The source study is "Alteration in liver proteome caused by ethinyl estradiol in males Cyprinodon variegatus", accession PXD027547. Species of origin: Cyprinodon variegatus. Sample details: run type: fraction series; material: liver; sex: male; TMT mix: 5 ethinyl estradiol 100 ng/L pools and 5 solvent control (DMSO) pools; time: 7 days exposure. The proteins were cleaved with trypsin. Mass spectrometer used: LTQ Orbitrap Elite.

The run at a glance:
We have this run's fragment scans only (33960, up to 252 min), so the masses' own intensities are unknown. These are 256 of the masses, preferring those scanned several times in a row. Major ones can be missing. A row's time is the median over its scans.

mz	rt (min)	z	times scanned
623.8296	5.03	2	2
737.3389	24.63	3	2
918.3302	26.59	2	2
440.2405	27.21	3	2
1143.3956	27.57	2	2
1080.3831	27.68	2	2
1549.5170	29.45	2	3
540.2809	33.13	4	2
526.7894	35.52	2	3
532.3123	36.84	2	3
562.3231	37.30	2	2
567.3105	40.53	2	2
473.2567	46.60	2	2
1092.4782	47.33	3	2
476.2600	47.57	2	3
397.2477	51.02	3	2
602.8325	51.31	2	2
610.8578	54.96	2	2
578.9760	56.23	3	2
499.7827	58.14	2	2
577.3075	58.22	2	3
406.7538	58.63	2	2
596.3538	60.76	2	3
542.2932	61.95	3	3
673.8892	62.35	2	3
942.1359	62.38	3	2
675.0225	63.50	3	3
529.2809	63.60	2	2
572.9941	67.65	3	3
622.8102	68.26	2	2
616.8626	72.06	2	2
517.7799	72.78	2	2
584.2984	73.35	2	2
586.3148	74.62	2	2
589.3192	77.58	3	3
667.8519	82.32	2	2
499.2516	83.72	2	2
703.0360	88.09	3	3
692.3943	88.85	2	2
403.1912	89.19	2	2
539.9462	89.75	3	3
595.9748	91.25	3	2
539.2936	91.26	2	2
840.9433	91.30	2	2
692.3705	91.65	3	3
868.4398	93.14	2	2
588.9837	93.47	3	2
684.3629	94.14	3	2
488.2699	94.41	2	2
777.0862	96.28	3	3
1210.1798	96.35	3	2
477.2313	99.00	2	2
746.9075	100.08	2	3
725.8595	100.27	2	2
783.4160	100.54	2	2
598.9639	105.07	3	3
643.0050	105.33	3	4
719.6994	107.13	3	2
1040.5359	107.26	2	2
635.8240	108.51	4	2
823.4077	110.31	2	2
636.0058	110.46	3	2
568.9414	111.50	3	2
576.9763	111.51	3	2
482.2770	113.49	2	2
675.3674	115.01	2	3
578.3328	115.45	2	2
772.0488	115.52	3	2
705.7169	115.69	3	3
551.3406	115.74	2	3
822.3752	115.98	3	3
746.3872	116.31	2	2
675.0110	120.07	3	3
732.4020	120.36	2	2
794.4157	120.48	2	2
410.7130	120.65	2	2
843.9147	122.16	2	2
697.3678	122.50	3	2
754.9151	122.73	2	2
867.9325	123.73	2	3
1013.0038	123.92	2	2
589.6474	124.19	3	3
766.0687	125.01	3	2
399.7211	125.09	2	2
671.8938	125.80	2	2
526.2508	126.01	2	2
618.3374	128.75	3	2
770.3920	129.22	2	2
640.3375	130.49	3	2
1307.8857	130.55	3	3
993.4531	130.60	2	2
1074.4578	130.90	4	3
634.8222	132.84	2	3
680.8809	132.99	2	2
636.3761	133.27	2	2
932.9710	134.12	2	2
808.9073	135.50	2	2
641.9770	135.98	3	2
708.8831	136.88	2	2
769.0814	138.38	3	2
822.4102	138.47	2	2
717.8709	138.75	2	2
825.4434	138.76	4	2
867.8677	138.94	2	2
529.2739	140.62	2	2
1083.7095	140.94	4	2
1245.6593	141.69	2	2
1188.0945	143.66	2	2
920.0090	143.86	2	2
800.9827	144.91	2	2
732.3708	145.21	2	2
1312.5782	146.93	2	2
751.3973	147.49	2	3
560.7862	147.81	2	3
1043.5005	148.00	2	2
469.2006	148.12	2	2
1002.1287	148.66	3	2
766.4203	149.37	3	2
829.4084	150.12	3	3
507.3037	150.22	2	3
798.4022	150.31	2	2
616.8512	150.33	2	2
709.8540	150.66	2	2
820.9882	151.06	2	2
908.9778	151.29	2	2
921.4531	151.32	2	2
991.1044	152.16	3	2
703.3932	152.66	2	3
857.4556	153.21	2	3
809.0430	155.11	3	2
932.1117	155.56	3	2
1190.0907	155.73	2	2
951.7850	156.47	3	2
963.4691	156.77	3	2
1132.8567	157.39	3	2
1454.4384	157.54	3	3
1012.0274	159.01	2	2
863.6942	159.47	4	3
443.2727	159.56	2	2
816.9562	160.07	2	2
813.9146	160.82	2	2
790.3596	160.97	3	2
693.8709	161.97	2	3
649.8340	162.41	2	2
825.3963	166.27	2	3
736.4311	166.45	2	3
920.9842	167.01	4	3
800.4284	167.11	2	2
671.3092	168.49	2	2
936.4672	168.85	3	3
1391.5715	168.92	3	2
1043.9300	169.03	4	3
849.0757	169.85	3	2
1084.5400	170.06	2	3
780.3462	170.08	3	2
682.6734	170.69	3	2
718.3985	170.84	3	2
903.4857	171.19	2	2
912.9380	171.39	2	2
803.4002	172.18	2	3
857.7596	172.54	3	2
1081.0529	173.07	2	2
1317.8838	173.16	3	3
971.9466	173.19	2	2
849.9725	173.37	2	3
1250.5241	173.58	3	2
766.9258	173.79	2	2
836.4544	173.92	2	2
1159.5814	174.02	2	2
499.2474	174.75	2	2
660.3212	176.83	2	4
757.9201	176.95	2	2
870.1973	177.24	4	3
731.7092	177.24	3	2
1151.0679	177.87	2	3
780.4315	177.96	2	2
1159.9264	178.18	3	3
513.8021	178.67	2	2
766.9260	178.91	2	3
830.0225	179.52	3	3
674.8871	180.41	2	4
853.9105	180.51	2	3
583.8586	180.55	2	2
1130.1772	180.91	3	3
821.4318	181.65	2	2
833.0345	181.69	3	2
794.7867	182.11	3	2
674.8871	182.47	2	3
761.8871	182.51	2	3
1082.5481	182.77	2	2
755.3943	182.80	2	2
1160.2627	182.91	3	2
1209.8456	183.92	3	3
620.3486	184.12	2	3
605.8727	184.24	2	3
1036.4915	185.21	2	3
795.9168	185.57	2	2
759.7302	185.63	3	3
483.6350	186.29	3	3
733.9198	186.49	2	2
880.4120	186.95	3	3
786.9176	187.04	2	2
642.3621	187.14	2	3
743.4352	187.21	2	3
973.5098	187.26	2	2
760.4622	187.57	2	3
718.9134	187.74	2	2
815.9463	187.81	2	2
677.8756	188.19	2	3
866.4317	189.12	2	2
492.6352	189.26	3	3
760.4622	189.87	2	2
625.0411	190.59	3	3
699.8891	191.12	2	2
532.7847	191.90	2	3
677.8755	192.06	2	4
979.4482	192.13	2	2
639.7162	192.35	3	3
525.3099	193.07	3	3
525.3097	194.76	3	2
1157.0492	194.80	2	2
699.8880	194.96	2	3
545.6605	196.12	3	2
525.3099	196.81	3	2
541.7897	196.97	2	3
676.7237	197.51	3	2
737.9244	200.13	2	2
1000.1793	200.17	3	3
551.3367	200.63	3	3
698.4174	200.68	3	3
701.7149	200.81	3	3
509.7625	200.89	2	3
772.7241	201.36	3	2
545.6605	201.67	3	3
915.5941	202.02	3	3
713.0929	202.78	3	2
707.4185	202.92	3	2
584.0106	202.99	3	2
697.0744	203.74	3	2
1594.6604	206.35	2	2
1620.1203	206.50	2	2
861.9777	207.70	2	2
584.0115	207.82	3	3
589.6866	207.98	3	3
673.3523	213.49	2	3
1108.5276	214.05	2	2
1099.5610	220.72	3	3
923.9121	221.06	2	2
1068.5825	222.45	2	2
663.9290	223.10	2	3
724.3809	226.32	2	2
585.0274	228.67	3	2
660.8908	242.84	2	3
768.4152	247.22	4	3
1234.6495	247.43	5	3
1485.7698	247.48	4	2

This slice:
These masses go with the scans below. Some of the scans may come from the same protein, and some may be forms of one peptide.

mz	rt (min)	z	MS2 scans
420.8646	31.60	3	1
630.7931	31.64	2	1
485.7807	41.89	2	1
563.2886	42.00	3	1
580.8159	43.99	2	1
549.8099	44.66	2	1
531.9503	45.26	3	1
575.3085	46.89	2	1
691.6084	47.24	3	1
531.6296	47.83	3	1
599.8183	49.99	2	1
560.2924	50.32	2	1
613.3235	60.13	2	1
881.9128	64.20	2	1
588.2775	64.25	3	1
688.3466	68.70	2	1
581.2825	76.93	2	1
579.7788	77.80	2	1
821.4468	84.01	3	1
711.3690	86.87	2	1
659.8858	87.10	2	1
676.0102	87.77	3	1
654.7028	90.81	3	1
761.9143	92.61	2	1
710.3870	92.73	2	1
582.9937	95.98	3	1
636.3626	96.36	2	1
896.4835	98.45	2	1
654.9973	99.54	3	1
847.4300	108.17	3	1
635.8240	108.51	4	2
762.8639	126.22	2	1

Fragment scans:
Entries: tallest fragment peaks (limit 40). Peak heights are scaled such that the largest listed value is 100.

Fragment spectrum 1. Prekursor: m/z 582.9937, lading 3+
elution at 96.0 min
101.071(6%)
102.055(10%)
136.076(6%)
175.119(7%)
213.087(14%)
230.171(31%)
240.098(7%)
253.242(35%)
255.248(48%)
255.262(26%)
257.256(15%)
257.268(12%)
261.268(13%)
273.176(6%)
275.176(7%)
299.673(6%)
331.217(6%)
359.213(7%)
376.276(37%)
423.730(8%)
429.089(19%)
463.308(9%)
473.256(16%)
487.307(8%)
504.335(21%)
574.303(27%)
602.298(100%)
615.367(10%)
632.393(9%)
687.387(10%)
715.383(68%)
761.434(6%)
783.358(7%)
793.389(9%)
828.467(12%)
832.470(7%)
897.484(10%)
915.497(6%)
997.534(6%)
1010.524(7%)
Rank 1: [+229.1629]-ENELLSAEQQK[+229.1629] (confidence 0.99)
Protein: Calcium binding and coiled-coil domain 2 (A0A3Q2E2Y1)
Fragment assignments:
376.276  y1
504.335  y2
632.393  y3
761.434  y4
832.470  y5
359.213  b1
473.256  b2
602.298  b3
715.383  b4
828.467  b5
915.497  b6
487.307  y2-NH3
615.367  y3-NH3
897.484  b6-H2O
331.217  a1
574.303  a3
687.387  a4
101.071  Imm-Q
102.055  Imm-E
230.171  whole tag

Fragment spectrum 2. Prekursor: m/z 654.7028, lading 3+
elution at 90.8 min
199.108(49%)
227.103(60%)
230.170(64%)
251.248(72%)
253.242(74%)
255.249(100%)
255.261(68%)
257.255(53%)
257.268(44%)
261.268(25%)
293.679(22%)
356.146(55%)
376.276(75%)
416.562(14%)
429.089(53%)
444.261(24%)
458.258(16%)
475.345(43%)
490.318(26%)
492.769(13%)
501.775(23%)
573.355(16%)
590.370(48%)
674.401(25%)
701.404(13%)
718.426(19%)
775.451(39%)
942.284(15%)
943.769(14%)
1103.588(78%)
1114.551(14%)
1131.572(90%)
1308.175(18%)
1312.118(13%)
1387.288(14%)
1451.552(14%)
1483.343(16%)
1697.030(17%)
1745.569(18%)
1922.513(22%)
Rank 1: [+229.1629]-RAELSESELQDVK[+229.1629] (confidence 0.99)
Protein: Calcium binding and coiled-coil domain 2 (A0A3Q2E2Y1)
Fragment assignments:
376.276  y1
475.345  y2
590.370  y3
718.426  y4
293.679  b3++
458.258  b6++
501.775  b7++
1131.572  b8
701.404  y4-NH3
492.769  b7-H2O++
1114.551  b8-NH3
1103.588  a8
230.170  whole tag

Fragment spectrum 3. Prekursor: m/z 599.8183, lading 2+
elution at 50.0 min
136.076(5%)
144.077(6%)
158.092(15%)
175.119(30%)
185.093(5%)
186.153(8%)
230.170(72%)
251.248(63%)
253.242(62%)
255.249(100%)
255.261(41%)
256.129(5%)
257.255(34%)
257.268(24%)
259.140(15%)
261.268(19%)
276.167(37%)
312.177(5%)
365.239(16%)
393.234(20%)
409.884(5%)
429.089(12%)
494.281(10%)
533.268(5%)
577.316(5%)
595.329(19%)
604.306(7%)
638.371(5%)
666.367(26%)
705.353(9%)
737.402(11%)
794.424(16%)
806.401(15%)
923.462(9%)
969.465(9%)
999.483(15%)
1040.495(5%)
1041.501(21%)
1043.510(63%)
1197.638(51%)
Rank 1: [+229.1629]-YTTAAGETR (confidence 0.99)
Protein: Aminopeptidase (A0A3Q2E5U5)
Fragment assignments:
175.119  y1
276.167  y2
533.268  y5
604.306  y6
705.353  y7
806.401  y8
393.234  b1
494.281  b2
595.329  b3
666.367  b4
737.402  b5
794.424  b6
923.462  b7
158.092  y1-NH3
259.140  y2-NH3
577.316  b3-H2O
365.239  a1
638.371  a4
136.076  Imm-Y
230.170  whole tag

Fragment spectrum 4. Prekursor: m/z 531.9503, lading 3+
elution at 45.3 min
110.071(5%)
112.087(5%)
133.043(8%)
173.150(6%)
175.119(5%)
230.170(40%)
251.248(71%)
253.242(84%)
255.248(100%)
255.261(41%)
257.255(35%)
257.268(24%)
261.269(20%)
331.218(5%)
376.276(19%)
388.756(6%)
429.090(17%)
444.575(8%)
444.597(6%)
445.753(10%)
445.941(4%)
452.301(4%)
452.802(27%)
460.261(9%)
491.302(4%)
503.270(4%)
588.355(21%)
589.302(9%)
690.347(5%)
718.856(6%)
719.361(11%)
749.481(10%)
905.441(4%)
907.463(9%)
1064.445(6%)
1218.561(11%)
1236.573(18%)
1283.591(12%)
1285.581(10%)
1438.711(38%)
Rank 1: [+229.1629]-TEETC[+57.0215]RPDK[+229.1629] (confidence 0.90)
Protein: CD59 glycoprotein-like (A0A3Q2CD72)
Fragment assignments:
376.276  y1
491.302  y2
588.355  y3
503.270  y6++
331.218  b1
460.261  b2
589.302  b3
690.347  b4
1218.561  b8
112.087  Imm-R-NH3
133.043  Imm-C(cam)
230.170  whole tag

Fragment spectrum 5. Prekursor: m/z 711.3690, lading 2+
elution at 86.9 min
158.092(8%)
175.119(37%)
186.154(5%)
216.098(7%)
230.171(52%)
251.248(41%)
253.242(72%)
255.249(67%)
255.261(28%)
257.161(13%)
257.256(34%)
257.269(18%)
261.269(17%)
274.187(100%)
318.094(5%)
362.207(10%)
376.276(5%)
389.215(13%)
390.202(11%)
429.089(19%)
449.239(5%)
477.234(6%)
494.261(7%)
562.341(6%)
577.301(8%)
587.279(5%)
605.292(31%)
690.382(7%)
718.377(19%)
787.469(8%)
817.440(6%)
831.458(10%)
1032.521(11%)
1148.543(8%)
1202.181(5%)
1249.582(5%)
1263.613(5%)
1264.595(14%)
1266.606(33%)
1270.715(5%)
Rank 1: [+229.1629]-C[+57.0215]SQLLSDDVR (confidence 0.99)
Protein: lysozyme (A0A3Q2E2A5)
Fragment assignments:
175.119  y1
274.187  y2
389.215  y3
817.440  y7
1032.521  y9
390.202  b1
477.234  b2
605.292  b3
718.377  b4
831.458  b5
1148.543  b8
158.092  y1-NH3
257.161  y2-NH3
587.279  b3-H2O
362.207  a1
449.239  a2
577.301  a3
690.382  a4
318.094  internal-SDD
230.171  whole tag

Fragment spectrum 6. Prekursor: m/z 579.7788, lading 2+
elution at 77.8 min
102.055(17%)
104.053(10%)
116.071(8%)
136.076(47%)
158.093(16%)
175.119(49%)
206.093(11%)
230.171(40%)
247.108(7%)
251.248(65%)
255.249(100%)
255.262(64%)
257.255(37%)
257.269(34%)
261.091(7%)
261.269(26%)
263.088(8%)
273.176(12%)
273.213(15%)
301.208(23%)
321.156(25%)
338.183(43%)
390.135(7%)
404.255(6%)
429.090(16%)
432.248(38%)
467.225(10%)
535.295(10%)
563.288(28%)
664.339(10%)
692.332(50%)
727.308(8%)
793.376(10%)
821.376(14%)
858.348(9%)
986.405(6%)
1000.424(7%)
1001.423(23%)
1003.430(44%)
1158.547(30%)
Rank 1: [+229.1629]-AMMEEYR (confidence 0.99)
Protein: Eukaryotic translation initiation factor 3 subunit B (EIF3B, A0A3Q2FXZ0)
Fragment assignments:
175.119  y1
338.183  y2
467.225  y3
727.308  y5
858.348  y6
301.208  b1
432.248  b2
563.288  b3
692.332  b4
821.376  b5
158.093  y1-NH3
321.156  y2-NH3
273.213  a1
404.255  a2
535.295  a3
664.339  a4
793.376  a5
1158.547  p
261.091  internal-ME
263.088  internal-MM
390.135  internal-MEE
102.055  Imm-E
104.053  Imm-M
136.076  Imm-Y
230.171  whole tag

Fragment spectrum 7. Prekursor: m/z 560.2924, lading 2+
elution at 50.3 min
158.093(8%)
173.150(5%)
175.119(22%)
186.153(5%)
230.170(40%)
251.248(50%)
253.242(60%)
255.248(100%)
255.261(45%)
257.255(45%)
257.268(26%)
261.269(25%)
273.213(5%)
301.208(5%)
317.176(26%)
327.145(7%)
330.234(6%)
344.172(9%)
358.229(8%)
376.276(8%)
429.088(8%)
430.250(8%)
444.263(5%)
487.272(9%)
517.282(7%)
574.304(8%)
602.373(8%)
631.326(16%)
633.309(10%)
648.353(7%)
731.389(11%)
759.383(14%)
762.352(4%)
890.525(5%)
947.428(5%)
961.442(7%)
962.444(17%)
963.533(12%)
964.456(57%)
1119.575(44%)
Rank 1: [+229.1629]-QESGQWR (confidence 0.90)
Protein: Phosphoglucomutase 2 (A0A3Q2G2J3)
Fragment assignments:
175.119  y1
633.309  y5
762.352  y6
358.229  b1
487.272  b2
574.304  b3
631.326  b4
759.383  b5
158.093  y1-NH3
344.172  y2-NH3
330.234  a1
731.389  a5
1119.575  p
230.170  whole tag

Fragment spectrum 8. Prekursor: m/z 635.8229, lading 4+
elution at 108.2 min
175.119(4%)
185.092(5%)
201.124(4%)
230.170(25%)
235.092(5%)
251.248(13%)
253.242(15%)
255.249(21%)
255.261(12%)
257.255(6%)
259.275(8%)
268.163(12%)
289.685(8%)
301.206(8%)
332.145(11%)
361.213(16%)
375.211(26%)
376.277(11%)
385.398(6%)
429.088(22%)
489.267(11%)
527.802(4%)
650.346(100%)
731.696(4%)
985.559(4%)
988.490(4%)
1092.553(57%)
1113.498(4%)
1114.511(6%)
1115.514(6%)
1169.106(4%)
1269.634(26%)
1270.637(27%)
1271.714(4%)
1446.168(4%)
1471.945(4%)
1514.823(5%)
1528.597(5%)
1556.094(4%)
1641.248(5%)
Rank 1: [+229.1629]-APHDVIDDINSGK[+229.1629]VEC[+57.0215]PSE (confidence 0.90)
Protein: Large ribosomal subunit protein uL11 (A0A3Q2EJW1)
Fragment assignments:
235.092  y2
332.145  y3
301.206  b1
268.163  b3++
650.346  b4
375.211  b5++
489.267  b7++
1092.553  b8
1270.637  p++
185.092  internal-PS
230.170  whole tag

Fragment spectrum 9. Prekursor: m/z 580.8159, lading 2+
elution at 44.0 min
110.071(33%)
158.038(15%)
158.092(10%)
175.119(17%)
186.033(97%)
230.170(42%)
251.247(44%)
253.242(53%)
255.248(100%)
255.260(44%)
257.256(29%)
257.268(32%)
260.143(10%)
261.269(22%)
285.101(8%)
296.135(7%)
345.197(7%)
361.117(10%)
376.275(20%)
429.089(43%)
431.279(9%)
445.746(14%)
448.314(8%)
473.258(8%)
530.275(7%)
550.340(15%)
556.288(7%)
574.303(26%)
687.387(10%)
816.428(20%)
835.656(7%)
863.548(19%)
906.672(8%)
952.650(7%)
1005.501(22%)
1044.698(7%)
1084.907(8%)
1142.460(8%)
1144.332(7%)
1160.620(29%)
Rank 1: [+229.1629]-DQTLQGNR (confidence 0.90)
Protein: ATG7 autophagy related 7 homolog (S. cerevisiae) (A0A3Q2E3D4)
Fragment assignments:
175.119  y1
816.428  y7
345.197  b1
473.258  b2
574.303  b3
687.387  b4
158.092  y1-NH3
556.288  b3-H2O
1160.620  p
230.170  whole tag

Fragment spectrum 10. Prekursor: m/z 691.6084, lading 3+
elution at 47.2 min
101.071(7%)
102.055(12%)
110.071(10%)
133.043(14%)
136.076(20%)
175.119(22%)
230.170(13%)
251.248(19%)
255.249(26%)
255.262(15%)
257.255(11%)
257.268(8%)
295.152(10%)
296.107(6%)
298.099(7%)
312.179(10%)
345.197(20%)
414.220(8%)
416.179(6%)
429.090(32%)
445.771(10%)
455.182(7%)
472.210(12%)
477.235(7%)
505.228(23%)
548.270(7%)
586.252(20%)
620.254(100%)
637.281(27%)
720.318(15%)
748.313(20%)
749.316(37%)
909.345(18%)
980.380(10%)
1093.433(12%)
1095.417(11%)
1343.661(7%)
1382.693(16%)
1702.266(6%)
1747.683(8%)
Rank 1: [+229.1629]-DC[+57.0215]DQTEDAC[+57.0215]YNC[+57.0215]HR (confidence 0.99)
Protein: CCHC-type zinc finger, nucleic acid binding protein a (A0A3Q2GIR4)
Fragment assignments:
175.119  y1
312.179  y2
472.210  y3
586.252  y4
749.316  y5
909.345  y6
455.182  y6++
980.380  y7
1095.417  y8
345.197  b1
505.228  b2
620.254  b3
748.313  b4
1093.433  b7
295.152  y2-NH3
477.235  a2
720.318  a4
298.099  internal-C[+57.0215]H
101.071  Imm-Q
102.055  Imm-E
110.071  Imm-H
133.043  Imm-C(cam)
136.076  Imm-Y
230.170  whole tag

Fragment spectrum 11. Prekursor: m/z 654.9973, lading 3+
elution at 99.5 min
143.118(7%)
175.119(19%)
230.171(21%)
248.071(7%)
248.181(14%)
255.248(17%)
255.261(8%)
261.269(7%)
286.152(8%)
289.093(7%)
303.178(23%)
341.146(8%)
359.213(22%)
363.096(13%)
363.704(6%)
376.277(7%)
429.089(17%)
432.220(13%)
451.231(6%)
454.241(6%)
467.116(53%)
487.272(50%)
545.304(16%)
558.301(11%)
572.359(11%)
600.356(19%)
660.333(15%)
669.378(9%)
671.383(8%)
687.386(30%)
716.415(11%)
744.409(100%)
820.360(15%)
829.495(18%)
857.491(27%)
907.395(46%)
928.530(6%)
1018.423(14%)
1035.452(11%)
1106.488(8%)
Rank 1: [+229.1629]-EQLSGLAQSC[+57.0215]DIEQR (confidence 0.99)
Protein: Calcium binding and coiled-coil domain 2 (A0A3Q2E2Y1)
Fragment assignments:
175.119  y1
303.178  y2
432.220  y3
545.304  y4
660.333  y5
820.360  y6
907.395  y7
1035.452  y8
1106.488  y9
359.213  b1
487.272  b2
600.356  b3
687.386  b4
744.409  b5
857.491  b6
928.530  b7
286.152  y2-NH3
1018.423  y8-NH3
669.378  b4-H2O
572.359  a3
716.415  a5
829.495  a6
248.071  internal-SC[+57.0215]
363.096  internal-SC[+57.0215]D
230.171  whole tag

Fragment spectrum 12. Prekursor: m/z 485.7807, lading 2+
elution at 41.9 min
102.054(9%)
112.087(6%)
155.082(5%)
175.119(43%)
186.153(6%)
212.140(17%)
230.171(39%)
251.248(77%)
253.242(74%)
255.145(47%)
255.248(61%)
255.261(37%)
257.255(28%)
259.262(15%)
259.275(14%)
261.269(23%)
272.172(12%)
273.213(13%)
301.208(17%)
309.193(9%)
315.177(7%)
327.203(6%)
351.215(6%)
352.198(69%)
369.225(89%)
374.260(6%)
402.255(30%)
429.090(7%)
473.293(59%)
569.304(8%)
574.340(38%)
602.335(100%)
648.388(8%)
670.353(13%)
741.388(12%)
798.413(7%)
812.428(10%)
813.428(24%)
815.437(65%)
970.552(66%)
Rank 1: [+229.1629]-ATAEPPR (confidence 0.99)
Protein: L-lactate dehydrogenase (A0A3Q2GQM8)
Fragment assignments:
175.119  y1
272.172  y2
369.225  y3
569.304  y5
670.353  y6
301.208  b1
402.255  b2
473.293  b3
602.335  b4
255.145  y2-NH3
351.215  y3-H2O
352.198  y3-NH3
273.213  a1
374.260  a2
574.340  a4
970.552  p
102.054  Imm-E
112.087  Imm-R-NH3
230.171  whole tag

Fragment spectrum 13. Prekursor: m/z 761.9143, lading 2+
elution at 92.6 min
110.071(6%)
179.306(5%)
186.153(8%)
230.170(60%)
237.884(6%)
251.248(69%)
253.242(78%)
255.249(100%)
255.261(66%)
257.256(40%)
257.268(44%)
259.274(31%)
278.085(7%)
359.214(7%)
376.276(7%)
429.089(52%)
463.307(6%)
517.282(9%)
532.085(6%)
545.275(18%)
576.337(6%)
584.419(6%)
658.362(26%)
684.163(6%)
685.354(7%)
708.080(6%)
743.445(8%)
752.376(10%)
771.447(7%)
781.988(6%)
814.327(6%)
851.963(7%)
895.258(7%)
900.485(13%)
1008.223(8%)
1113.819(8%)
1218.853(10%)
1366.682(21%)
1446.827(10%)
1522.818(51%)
Rank 1: [+229.1629]-GEELIEC[+57.0215]SK[+229.1629] (confidence 0.90)
Protein: La ribonucleoprotein 1B (A0A3Q2DRC5)
Fragment assignments:
376.276  y1
463.307  y2
752.376  y4
545.275  b3
658.362  b4
771.447  b5
900.485  b6
517.282  a3
743.445  a5
1522.818  p
230.170  whole tag

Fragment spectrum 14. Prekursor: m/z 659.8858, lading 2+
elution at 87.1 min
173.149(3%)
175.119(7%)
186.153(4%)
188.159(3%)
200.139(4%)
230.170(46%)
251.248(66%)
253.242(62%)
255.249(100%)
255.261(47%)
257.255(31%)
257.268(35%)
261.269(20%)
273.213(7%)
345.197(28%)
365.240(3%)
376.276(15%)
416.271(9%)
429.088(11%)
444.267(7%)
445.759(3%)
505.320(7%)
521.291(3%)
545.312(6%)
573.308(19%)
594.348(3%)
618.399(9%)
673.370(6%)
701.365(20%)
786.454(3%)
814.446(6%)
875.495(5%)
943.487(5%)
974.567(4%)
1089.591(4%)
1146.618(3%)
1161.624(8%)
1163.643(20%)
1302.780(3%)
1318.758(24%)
Rank 1: [+229.1629]-DVEQLEK[+229.1629] (confidence 0.99)
Protein: ATG7 autophagy related 7 homolog (S. cerevisiae) (A0A3Q2E3D4)
Fragment assignments:
376.276  y1
505.320  y2
618.399  y3
875.495  y5
974.567  y6
345.197  b1
444.267  b2
573.308  b3
701.365  b4
814.446  b5
943.487  b6
416.271  a2
545.312  a3
673.370  a4
786.454  a5
1318.758  p
230.170  whole tag

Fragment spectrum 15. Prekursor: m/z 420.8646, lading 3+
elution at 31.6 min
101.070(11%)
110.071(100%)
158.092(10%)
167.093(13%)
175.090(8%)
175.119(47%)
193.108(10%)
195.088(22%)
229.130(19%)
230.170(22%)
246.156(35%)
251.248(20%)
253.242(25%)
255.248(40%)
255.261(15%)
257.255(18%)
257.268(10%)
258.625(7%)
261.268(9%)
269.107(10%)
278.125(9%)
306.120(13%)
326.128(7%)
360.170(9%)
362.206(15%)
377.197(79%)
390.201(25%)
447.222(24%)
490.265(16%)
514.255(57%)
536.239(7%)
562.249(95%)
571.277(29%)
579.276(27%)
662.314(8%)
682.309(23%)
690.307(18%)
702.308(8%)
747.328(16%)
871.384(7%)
Rank 1: [+229.1629]-C[+57.0215]GDQGHMAR (confidence 0.99)
Protein: CCHC-type zinc finger, nucleic acid binding protein a (A0A3Q2GIR4)
Fragment assignments:
175.119  y1
246.156  y2
377.197  y3
514.255  y4
571.277  y5
871.384  y8
390.201  b1
447.222  b2
562.249  b3
690.307  b4
747.328  b5
158.092  y1-NH3
229.130  y2-NH3
360.170  y3-NH3
682.309  y6-NH3
362.206  a1
662.314  a4
167.093  internal-GH-CO
195.088  internal-GH
269.107  internal-HM
326.128  internal-GHM
101.070  Imm-Q
110.071  Imm-H
230.170  whole tag

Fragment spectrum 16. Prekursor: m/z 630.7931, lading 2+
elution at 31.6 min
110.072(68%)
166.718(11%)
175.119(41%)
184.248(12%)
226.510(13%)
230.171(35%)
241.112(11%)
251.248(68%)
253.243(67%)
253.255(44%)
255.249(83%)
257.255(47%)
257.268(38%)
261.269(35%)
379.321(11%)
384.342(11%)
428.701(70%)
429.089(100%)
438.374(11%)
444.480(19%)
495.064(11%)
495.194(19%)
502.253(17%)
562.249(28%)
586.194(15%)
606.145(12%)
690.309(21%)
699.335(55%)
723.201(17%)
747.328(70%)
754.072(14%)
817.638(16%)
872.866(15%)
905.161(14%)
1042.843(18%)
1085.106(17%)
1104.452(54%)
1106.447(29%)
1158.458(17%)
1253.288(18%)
The same neutral mass as scan 15, in a different charge state and at about the same time. Shared peaks include that scan's b3, b4, b5 and y1.
Rank 1: [+229.1629]-C[+57.0215]GDQGHMAR (confidence 0.98)
Protein: CCHC-type zinc finger, nucleic acid binding protein a (A0A3Q2GIR4)
Fragment assignments:
175.119  y1
699.335  y6
562.249  b3
690.309  b4
747.328  b5
110.072  Imm-H
230.171  whole tag

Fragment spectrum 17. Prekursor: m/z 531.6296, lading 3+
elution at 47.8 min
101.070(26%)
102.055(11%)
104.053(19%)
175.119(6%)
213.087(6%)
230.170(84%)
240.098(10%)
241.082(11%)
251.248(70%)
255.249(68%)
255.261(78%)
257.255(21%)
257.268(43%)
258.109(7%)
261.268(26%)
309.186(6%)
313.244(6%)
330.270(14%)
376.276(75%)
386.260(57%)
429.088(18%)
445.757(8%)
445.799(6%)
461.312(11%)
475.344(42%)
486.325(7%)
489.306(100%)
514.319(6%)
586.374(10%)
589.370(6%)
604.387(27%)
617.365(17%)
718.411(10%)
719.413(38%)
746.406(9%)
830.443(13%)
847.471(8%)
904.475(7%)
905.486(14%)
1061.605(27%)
Rank 1: MK[+229.1629]QEQDEVK[+229.1629] (confidence 0.99)
Protein: Calreticulin (A0A3Q2G0E5)
Fragment assignments:
376.276  y1
475.344  y2
604.387  y3
719.413  y4
847.471  y5
489.306  b2
617.365  b3
309.186  b3++
746.406  b4
586.374  y3-H2O
830.443  y5-NH3
461.312  a2
589.370  a3
718.411  a4
101.070  Imm-Q
102.055  Imm-E
104.053  Imm-M
230.170  whole tag

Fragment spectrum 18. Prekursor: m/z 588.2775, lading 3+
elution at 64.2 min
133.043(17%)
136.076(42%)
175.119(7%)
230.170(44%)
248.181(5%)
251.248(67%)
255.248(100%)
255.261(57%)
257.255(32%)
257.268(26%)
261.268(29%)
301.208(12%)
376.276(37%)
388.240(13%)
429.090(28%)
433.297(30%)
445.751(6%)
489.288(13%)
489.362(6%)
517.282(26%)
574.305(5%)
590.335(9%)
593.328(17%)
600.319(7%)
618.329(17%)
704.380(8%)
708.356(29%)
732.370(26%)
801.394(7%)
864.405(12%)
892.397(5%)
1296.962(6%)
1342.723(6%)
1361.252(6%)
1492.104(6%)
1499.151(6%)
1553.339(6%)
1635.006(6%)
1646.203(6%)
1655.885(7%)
Rank 1: [+229.1629]-ASETNC[+57.0215]YN[+0.9840]C[+57.0215]GK[+229.1629] (confidence 0.90)
Protein: CCHC-type zinc finger, nucleic acid binding protein a (A0A3Q2GIR4)
Fragment assignments:
376.276  y1
433.297  y2
593.328  y3
708.356  y4
301.208  b1
388.240  b2
517.282  b3
618.329  b4
732.370  b5
892.397  b6
600.319  b4-H2O
489.288  a3
590.335  a4
704.380  a5
864.405  a6
133.043  Imm-C(cam)
136.076  Imm-Y
230.170  whole tag

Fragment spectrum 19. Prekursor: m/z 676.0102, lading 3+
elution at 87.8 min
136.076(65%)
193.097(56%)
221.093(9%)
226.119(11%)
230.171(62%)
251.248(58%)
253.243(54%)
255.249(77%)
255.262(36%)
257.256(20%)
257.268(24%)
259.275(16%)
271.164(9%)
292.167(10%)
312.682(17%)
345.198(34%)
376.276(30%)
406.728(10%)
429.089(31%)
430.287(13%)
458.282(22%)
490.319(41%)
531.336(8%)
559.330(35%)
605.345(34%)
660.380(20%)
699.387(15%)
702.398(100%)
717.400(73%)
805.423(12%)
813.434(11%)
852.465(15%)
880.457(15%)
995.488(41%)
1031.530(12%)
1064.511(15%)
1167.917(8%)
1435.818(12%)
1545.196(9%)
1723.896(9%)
Rank 1: [+229.1629]-DLTTGYDSNQPDNK[+229.1629] (confidence 0.99)
Protein: Phosphoglucomutase 2 (A0A3Q2G2J3)
Fragment assignments:
376.276  y1
490.319  y2
605.345  y3
702.398  y4
1031.530  y7
345.198  b1
458.282  b2
559.330  b3
660.380  b4
717.400  b5
880.457  b6
995.488  b7
813.434  y5-NH3
406.728  y5-H2O++
699.387  b5-H2O
1064.511  b8-H2O
430.287  a2
531.336  a3
852.465  a6
193.097  internal-GY-CO
221.093  internal-GY
226.119  internal-QP
136.076  Imm-Y
230.171  whole tag

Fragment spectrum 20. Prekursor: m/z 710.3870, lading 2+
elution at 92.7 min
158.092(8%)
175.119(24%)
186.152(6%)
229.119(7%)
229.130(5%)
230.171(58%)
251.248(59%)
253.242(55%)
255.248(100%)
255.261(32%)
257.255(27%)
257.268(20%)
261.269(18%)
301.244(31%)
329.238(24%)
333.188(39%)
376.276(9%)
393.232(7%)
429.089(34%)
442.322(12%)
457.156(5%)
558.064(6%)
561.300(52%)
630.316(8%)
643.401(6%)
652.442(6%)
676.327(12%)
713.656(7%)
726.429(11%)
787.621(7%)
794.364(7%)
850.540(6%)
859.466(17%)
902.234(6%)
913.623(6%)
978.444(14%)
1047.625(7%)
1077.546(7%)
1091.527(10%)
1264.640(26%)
Rank 1: [+229.1629]-VIGSGTN[+0.9840]LDSAR (confidence 0.99)
Protein: L-lactate dehydrogenase (A0A3Q2GQM8)
Fragment assignments:
175.119  y1
333.188  y3
561.300  y5
676.327  y6
978.444  y10
1091.527  y11
329.238  b1
442.322  b2
643.401  b5
859.466  b7
158.092  y1-NH3
229.130  y2-NH3
726.429  b6-H2O
301.244  a1
230.171  whole tag

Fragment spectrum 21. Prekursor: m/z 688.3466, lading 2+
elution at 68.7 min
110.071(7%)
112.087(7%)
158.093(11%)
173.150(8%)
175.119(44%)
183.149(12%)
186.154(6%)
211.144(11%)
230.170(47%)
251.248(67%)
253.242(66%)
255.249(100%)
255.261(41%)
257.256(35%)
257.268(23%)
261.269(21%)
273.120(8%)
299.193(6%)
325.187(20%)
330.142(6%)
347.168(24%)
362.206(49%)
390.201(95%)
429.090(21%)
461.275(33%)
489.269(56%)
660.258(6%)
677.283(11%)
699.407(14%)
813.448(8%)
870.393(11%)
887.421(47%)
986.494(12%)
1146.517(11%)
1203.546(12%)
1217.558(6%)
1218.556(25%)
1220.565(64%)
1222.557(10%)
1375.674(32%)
Rank 1: [+229.1629]-C[+57.0215]VPLNSEGDR (confidence 0.99)
Protein: Aldehyde dehydrogenase 16 family, member A1 (A0A3Q2FW60)
Fragment assignments:
175.119  y1
347.168  y3
677.283  y6
887.421  y8
986.494  y9
390.201  b1
489.269  b2
699.407  b4
813.448  b5
158.093  y1-NH3
273.120  y2-NH3
330.142  y3-NH3
660.258  y6-NH3
870.393  y8-NH3
362.206  a1
461.275  a2
325.187  internal-PLN
112.087  Imm-R-NH3
230.170  whole tag

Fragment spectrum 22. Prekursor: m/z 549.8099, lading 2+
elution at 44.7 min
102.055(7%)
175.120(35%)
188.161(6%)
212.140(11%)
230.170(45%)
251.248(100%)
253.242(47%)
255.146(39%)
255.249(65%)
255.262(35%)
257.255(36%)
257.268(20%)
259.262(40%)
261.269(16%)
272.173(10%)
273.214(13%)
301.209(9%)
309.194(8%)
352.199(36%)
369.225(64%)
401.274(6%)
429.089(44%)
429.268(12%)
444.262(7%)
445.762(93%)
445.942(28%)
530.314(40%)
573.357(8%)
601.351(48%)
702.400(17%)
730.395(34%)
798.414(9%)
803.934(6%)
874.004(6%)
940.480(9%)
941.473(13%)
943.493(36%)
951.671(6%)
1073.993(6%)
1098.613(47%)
Relative to scan 12, the neutral mass is about 128.06 Da heavier. The peaks in common include scan 12's b1, y1, y2 and y3. Moved by the same mass: scan 12's b2 to 530.314 (b4 here), b3 to 601.351 (b5 here), b4 to 730.395 (b6 here), y6 to 798.414 (y8 here).
Rank 1: [+229.1629]-AGATAEPPR (confidence 0.99)
Protein: L-lactate dehydrogenase (A0A3Q2GQM8)
Fragment assignments:
175.120  y1
272.173  y2
369.225  y3
798.414  y8
301.209  b1
429.268  b3
530.314  b4
601.351  b5
730.395  b6
255.146  y2-NH3
352.199  y3-NH3
273.214  a1
401.274  a3
573.357  a5
702.400  a6
1098.613  p
102.055  Imm-E
230.170  whole tag

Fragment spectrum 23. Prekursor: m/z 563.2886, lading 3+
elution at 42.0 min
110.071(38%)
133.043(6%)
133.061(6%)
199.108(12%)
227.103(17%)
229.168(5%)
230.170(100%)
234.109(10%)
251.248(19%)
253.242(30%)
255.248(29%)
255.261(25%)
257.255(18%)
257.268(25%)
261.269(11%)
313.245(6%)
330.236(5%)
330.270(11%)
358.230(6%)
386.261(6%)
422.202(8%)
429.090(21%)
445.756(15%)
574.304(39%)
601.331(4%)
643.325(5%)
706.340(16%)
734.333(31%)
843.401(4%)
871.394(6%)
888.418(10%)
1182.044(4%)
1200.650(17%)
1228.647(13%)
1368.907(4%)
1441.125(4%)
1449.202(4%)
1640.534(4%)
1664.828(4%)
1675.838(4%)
Rank 1: [+229.1629]-QTDC[+57.0215]HK[+229.1629]PETN (confidence 0.99)
Protein: La ribonucleoprotein 1B (A0A3Q2DRC5)
Fragment assignments:
133.061  y1
234.109  y2
358.230  b1
574.304  b3
734.333  b4
871.394  b5
1228.647  b6
330.236  a1
706.340  a4
843.401  a5
1200.650  a6
110.071  Imm-H
133.043  Imm-C(cam)
230.170  whole tag

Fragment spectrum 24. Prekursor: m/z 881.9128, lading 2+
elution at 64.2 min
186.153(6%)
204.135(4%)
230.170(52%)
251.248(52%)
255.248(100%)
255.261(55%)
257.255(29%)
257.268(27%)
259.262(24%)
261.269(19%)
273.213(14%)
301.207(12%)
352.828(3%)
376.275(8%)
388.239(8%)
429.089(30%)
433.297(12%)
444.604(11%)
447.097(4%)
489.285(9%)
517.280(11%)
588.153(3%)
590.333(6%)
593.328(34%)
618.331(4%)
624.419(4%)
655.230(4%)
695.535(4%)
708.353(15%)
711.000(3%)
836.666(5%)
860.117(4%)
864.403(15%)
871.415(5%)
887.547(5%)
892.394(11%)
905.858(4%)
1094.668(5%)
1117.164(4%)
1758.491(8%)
Same neutral mass as scan 18, in a different charge state and at about the same time. Recurring here: that scan's b2, b3, b4, b6, y1, y2, y3 and y4.
Rank 1: [+229.1629]-ASETNC[+57.0215]YN[+0.9840]C[+57.0215]GK[+229.1629] (confidence 0.90)
Protein: CCHC-type zinc finger, nucleic acid binding protein a (A0A3Q2GIR4)
Fragment assignments:
376.275  y1
433.297  y2
593.328  y3
708.353  y4
871.415  y5
301.207  b1
388.239  b2
517.280  b3
618.331  b4
892.394  b6
273.213  a1
489.285  a3
590.333  a4
864.403  a6
230.170  whole tag

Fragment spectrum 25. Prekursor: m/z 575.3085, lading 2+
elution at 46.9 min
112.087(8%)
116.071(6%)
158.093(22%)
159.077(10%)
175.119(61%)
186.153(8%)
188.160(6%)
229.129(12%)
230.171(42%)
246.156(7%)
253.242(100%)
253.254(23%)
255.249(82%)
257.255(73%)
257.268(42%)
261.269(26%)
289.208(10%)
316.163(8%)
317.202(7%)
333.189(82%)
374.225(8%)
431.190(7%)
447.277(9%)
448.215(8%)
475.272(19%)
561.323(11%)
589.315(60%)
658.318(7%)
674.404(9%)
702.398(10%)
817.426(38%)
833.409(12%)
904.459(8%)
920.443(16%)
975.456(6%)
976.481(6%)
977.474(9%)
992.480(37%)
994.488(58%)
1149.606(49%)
Compared with scan 20, this peptide measures about 270.16 Da lighter. The peaks in common include scan 20's y1 and y3. Moved by the same mass: scan 20's b7 to 589.315 (b4 here).
Rank 1: [+229.1629]-SGTNLDSAR (confidence 0.99)
Protein: L-lactate dehydrogenase (A0A3Q2GQM8)
Fragment assignments:
175.119  y1
246.156  y2
333.189  y3
448.215  y4
833.409  y8
317.202  b1
374.225  b2
475.272  b3
589.315  b4
702.398  b5
817.426  b6
904.459  b7
158.093  y1-NH3
229.129  y2-NH3
316.163  y3-NH3
431.190  y4-NH3
658.318  y6-NH3
289.208  a1
447.277  a3
561.323  a4
674.404  a5
1149.606  p
112.087  Imm-R-NH3
230.171  whole tag

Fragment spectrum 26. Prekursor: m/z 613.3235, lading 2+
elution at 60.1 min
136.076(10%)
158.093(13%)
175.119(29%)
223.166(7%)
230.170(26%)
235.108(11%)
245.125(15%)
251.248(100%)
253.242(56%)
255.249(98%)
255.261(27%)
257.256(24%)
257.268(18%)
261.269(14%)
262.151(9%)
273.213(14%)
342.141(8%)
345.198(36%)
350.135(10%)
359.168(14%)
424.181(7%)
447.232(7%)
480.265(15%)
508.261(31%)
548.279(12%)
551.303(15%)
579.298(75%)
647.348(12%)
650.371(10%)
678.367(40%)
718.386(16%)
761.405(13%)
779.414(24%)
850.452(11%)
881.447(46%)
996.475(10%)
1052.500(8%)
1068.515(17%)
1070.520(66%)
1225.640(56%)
Rank 1: [+229.1629]-DYAVTANSR (confidence 0.99)
Protein: L-lactate dehydrogenase (A0A3Q2GQM8)
Fragment assignments:
175.119  y1
262.151  y2
447.232  y4
548.279  y5
647.348  y6
718.386  y7
881.447  y8
345.198  b1
508.261  b2
579.298  b3
678.367  b4
779.414  b5
850.452  b6
158.093  y1-NH3
245.125  y2-NH3
359.168  y3-NH3
761.405  b5-H2O
480.265  a2
551.303  a3
650.371  a4
1225.640  p
235.108  internal-YA
136.076  Imm-Y
230.170  whole tag

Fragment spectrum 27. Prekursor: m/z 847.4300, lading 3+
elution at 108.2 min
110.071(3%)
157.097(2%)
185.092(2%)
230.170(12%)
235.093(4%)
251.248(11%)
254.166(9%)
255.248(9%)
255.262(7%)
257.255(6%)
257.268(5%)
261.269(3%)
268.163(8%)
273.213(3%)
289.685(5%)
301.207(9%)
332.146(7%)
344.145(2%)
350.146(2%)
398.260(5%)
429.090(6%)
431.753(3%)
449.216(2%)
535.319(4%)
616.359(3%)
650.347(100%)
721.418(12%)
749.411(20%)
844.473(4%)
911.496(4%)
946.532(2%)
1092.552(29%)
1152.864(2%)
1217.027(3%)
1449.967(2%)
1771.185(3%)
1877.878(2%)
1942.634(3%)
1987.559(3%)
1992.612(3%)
Same neutral mass as scan 8, in a different charge state and at about the same time. Shared peaks include that scan's b1, b3++, b4, b8, y2 and y3.
Rank 1: [+229.1629]-APHDVIDDINSGK[+229.1629]VEC[+57.0215]PSE (confidence 0.99)
Protein: Large ribosomal subunit protein uL11 (A0A3Q2EJW1)
Fragment assignments:
235.093  y2
332.146  y3
301.207  b1
398.260  b2
535.319  b3
268.163  b3++
650.347  b4
749.411  b5
431.753  b6++
1092.552  b8
273.213  a1
721.418  a5
157.097  internal-PS-CO
185.092  internal-PS
344.145  internal-IDD
350.146  internal-PHD
449.216  internal-PHDV
616.359  internal-NSGK[+229.1629]
110.071  Imm-H
230.170  whole tag

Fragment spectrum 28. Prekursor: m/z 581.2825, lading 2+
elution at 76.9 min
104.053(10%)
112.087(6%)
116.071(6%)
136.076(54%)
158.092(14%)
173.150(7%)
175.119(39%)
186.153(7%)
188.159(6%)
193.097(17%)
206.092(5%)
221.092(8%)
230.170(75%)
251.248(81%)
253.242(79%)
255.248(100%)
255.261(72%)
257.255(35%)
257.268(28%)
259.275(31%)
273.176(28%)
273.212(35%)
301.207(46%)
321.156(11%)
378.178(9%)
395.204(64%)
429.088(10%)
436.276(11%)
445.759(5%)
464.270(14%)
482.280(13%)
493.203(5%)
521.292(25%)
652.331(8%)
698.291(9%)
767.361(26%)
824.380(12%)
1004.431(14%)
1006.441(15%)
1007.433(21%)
Rank 1: [+229.1629]-AYGMDGYR (confidence 0.99)
Protein: lysozyme (A0A3Q2E2A5)
Fragment assignments:
175.119  y1
395.204  y3
698.291  y6
301.207  b1
464.270  b2
521.292  b3
652.331  b4
767.361  b5
824.380  b6
158.092  y1-NH3
321.156  y2-NH3
378.178  y3-NH3
493.203  y4-NH3
273.212  a1
436.276  a2
104.053  Imm-M
112.087  Imm-R-NH3
136.076  Imm-Y
230.170  whole tag

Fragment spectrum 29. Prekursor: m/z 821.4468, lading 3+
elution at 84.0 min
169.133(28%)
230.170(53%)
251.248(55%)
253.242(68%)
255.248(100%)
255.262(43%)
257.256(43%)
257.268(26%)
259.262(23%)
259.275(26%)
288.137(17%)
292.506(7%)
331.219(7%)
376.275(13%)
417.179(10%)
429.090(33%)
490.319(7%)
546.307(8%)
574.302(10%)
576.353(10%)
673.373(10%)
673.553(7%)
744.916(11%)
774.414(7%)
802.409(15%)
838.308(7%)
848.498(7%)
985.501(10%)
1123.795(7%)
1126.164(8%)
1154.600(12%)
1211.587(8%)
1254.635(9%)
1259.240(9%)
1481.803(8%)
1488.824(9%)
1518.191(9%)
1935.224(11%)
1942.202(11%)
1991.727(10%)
Rank 1: [+229.1629]-TNEVEATPEEAK[+229.1629]EEAK[+229.1629] (confidence 0.90)
Protein: High mobility group nucleosomal binding domain 7 (A0A3Q2GDD8)
Fragment assignments:
376.275  y1
576.353  y3
1488.824  y9
744.916  y9++
331.219  b1
574.302  b3
673.373  b4
802.409  b5
546.307  a3
774.414  a5
230.170  whole tag

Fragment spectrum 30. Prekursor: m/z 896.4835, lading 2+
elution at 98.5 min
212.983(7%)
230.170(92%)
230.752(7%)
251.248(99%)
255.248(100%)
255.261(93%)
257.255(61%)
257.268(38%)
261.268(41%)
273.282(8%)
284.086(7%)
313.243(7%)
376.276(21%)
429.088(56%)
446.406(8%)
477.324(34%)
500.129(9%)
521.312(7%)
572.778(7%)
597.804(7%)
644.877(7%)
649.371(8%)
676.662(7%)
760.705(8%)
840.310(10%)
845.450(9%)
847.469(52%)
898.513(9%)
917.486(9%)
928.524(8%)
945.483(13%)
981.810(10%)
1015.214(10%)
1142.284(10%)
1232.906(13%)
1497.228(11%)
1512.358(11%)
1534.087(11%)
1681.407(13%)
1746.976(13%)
Rank 1: [+42.0106]-MEDGLK[+229.1629]PTGDTK[+229.1629] (confidence 0.90)
Protein: Phosphoglucomutase 2 (A0A3Q2G2J3)
Fragment assignments:
376.276  y1
477.324  y2
649.371  y4
847.469  y6
945.483  b6
230.170  whole tag

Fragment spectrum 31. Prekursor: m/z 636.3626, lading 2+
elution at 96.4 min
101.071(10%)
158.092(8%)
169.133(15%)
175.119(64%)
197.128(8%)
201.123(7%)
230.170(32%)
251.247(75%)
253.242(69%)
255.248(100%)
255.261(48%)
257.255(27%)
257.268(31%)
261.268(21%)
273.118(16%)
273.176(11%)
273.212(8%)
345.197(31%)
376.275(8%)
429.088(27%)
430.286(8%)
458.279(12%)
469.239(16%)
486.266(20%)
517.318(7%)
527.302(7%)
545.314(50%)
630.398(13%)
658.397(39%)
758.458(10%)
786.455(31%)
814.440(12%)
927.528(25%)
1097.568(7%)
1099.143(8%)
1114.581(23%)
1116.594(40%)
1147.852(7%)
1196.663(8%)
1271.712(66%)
Rank 1: [+229.1629]-DLSLQPVDR (confidence 0.99)
Protein: Aminopeptidase (A0A3Q2E5U5)
Fragment assignments:
175.119  y1
486.266  y4
814.440  y7
927.528  y8
345.197  b1
458.279  b2
545.314  b3
658.397  b4
786.455  b5
158.092  y1-NH3
273.118  y2-NH3
469.239  y4-NH3
527.302  b3-H2O
430.286  a2
517.318  a3
630.398  a4
758.458  a5
1271.712  p
101.071  Imm-Q
230.170  whole tag

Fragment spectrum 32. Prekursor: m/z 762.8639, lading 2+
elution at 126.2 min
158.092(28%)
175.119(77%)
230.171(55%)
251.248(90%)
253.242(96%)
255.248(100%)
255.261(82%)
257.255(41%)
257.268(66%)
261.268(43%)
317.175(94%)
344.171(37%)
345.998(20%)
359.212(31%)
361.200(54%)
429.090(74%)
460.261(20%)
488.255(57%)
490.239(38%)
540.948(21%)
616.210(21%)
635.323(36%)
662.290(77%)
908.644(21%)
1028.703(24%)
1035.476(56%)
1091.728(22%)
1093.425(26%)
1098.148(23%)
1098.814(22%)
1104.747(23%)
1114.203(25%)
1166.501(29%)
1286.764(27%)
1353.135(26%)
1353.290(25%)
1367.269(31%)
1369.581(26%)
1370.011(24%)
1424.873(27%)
Rank 1: [+229.1629]-EEFLDGDEWR (confidence 0.99)
Protein: Calreticulin (A0A3Q2G0E5)
Fragment assignments:
175.119  y1
361.200  y2
490.239  y3
662.290  y5
1166.501  y9
359.212  b1
488.255  b2
635.323  b3
1035.476  b7
158.092  y1-NH3
344.171  y2-NH3
460.261  a2
230.171  whole tag

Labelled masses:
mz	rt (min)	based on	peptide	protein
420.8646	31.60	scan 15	[+229.1629]-C[+57.0215]GDQGHMAR	CCHC-type zinc finger, nucleic acid binding protein a (A0A3Q2GIR4)
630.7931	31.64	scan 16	[+229.1629]-C[+57.0215]GDQGHMAR	CCHC-type zinc finger, nucleic acid binding protein a (A0A3Q2GIR4)
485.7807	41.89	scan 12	[+229.1629]-ATAEPPR	L-lactate dehydrogenase (A0A3Q2GQM8)
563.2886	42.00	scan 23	[+229.1629]-QTDC[+57.0215]HK[+229.1629]PETN	La ribonucleoprotein 1B (A0A3Q2DRC5)
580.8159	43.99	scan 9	[+229.1629]-DQTLQGNR	ATG7 autophagy related 7 homolog (S. cerevisiae) (A0A3Q2E3D4)
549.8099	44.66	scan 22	[+229.1629]-AGATAEPPR	L-lactate dehydrogenase (A0A3Q2GQM8)
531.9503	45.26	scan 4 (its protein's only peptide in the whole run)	[+229.1629]-TEETC[+57.0215]RPDK[+229.1629]	CD59 glycoprotein-like (A0A3Q2CD72) (rests on one peptide)
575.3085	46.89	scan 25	[+229.1629]-SGTNLDSAR	L-lactate dehydrogenase (A0A3Q2GQM8)
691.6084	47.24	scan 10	[+229.1629]-DC[+57.0215]DQTEDAC[+57.0215]YNC[+57.0215]HR	CCHC-type zinc finger, nucleic acid binding protein a (A0A3Q2GIR4)
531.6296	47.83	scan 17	MK[+229.1629]QEQDEVK[+229.1629]	Calreticulin (A0A3Q2G0E5)
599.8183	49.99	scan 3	[+229.1629]-YTTAAGETR	Aminopeptidase (A0A3Q2E5U5)
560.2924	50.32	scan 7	[+229.1629]-QESGQWR	Phosphoglucomutase 2 (A0A3Q2G2J3)
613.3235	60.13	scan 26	[+229.1629]-DYAVTANSR	L-lactate dehydrogenase (A0A3Q2GQM8)
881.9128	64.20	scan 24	[+229.1629]-ASETNC[+57.0215]YN[+0.9840]C[+57.0215]GK[+229.1629]	CCHC-type zinc finger, nucleic acid binding protein a (A0A3Q2GIR4)
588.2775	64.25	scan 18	[+229.1629]-ASETNC[+57.0215]YN[+0.9840]C[+57.0215]GK[+229.1629]	CCHC-type zinc finger, nucleic acid binding protein a (A0A3Q2GIR4)
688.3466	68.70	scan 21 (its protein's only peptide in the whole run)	[+229.1629]-C[+57.0215]VPLNSEGDR	Aldehyde dehydrogenase 16 family, member A1 (A0A3Q2FW60) (rests on one peptide)
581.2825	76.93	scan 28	[+229.1629]-AYGMDGYR	lysozyme (A0A3Q2E2A5)
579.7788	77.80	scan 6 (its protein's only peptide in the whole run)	[+229.1629]-AMMEEYR	EIF3B (rests on one peptide)
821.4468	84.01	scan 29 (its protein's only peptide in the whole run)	[+229.1629]-TNEVEATPEEAK[+229.1629]EEAK[+229.1629]	High mobility group nucleosomal binding domain 7 (A0A3Q2GDD8) (rests on one peptide)
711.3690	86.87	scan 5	[+229.1629]-C[+57.0215]SQLLSDDVR	lysozyme (A0A3Q2E2A5)
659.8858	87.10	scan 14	[+229.1629]-DVEQLEK[+229.1629]	ATG7 autophagy related 7 homolog (S. cerevisiae) (A0A3Q2E3D4)
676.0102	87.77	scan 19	[+229.1629]-DLTTGYDSNQPDNK[+229.1629]	Phosphoglucomutase 2 (A0A3Q2G2J3)
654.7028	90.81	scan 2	[+229.1629]-RAELSESELQDVK[+229.1629]	Calcium binding and coiled-coil domain 2 (A0A3Q2E2Y1)
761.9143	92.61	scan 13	[+229.1629]-GEELIEC[+57.0215]SK[+229.1629]	La ribonucleoprotein 1B (A0A3Q2DRC5)
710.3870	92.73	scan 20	[+229.1629]-VIGSGTN[+0.9840]LDSAR	L-lactate dehydrogenase (A0A3Q2GQM8)
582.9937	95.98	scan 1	[+229.1629]-ENELLSAEQQK[+229.1629]	Calcium binding and coiled-coil domain 2 (A0A3Q2E2Y1)
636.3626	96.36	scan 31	[+229.1629]-DLSLQPVDR	Aminopeptidase (A0A3Q2E5U5)
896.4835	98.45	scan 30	[+42.0106]-MEDGLK[+229.1629]PTGDTK[+229.1629]	Phosphoglucomutase 2 (A0A3Q2G2J3)
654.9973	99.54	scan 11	[+229.1629]-EQLSGLAQSC[+57.0215]DIEQR	Calcium binding and coiled-coil domain 2 (A0A3Q2E2Y1)
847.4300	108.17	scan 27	[+229.1629]-APHDVIDDINSGK[+229.1629]VEC[+57.0215]PSE	Large ribosomal subunit protein uL11 (A0A3Q2EJW1)
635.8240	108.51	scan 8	[+229.1629]-APHDVIDDINSGK[+229.1629]VEC[+57.0215]PSE	Large ribosomal subunit protein uL11 (A0A3Q2EJW1)
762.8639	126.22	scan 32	[+229.1629]-EEFLDGDEWR	Calreticulin (A0A3Q2G0E5)

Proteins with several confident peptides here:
- Scans 1, 2 and 11: 3 peptides of Calcium binding and coiled-coil domain 2 (A0A3Q2E2Y1). These scans cover residues 323-333 and 400-427 of its 592 residues.
- Scans 3 and 31: 2 peptides of Aminopeptidase (A0A3Q2E5U5). These scans cover residues 179-187 and 622-630 of its 932 residues.
- Scans 5 and 28: 2 peptides of lysozyme (A0A3Q2E2A5). These scans cover residues 30-37 and 95-104 of its 148 residues.
- Scans 7, 19 and 30: 3 peptides of Phosphoglucomutase 2 (A0A3Q2G2J3). These scans cover residues 1-12, 332-338 and 519-532 of its 611 residues.
- Scans 9 and 14: 2 peptides of ATG7 autophagy related 7 homolog (S. cerevisiae) (A0A3Q2E3D4). These scans cover residues 270-277 and 457-463 of its 668 residues.
- Scans 10, 15, 16, 18 and 24: 3 peptides of CCHC-type zinc finger, nucleic acid binding protein a (A0A3Q2GIR4). These scans cover residues 46-68 and 142-152 of its 166 residues.
- Scans 12, 20, 22, 25 and 26: 5 peptides of L-lactate dehydrogenase (A0A3Q2GQM8). These scans cover residues 13-21, 83-91 and 159-170 of its 334 residues.
- Scans 13 and 23: 2 peptides of La ribonucleoprotein 1B (A0A3Q2DRC5). These scans cover residues 43-52 and 694-702 of its 1103 residues.
- Scans 17 and 32: 2 peptides of Calreticulin (A0A3Q2G0E5). These scans cover residues 24-33 and 356-364 of its 421 residues.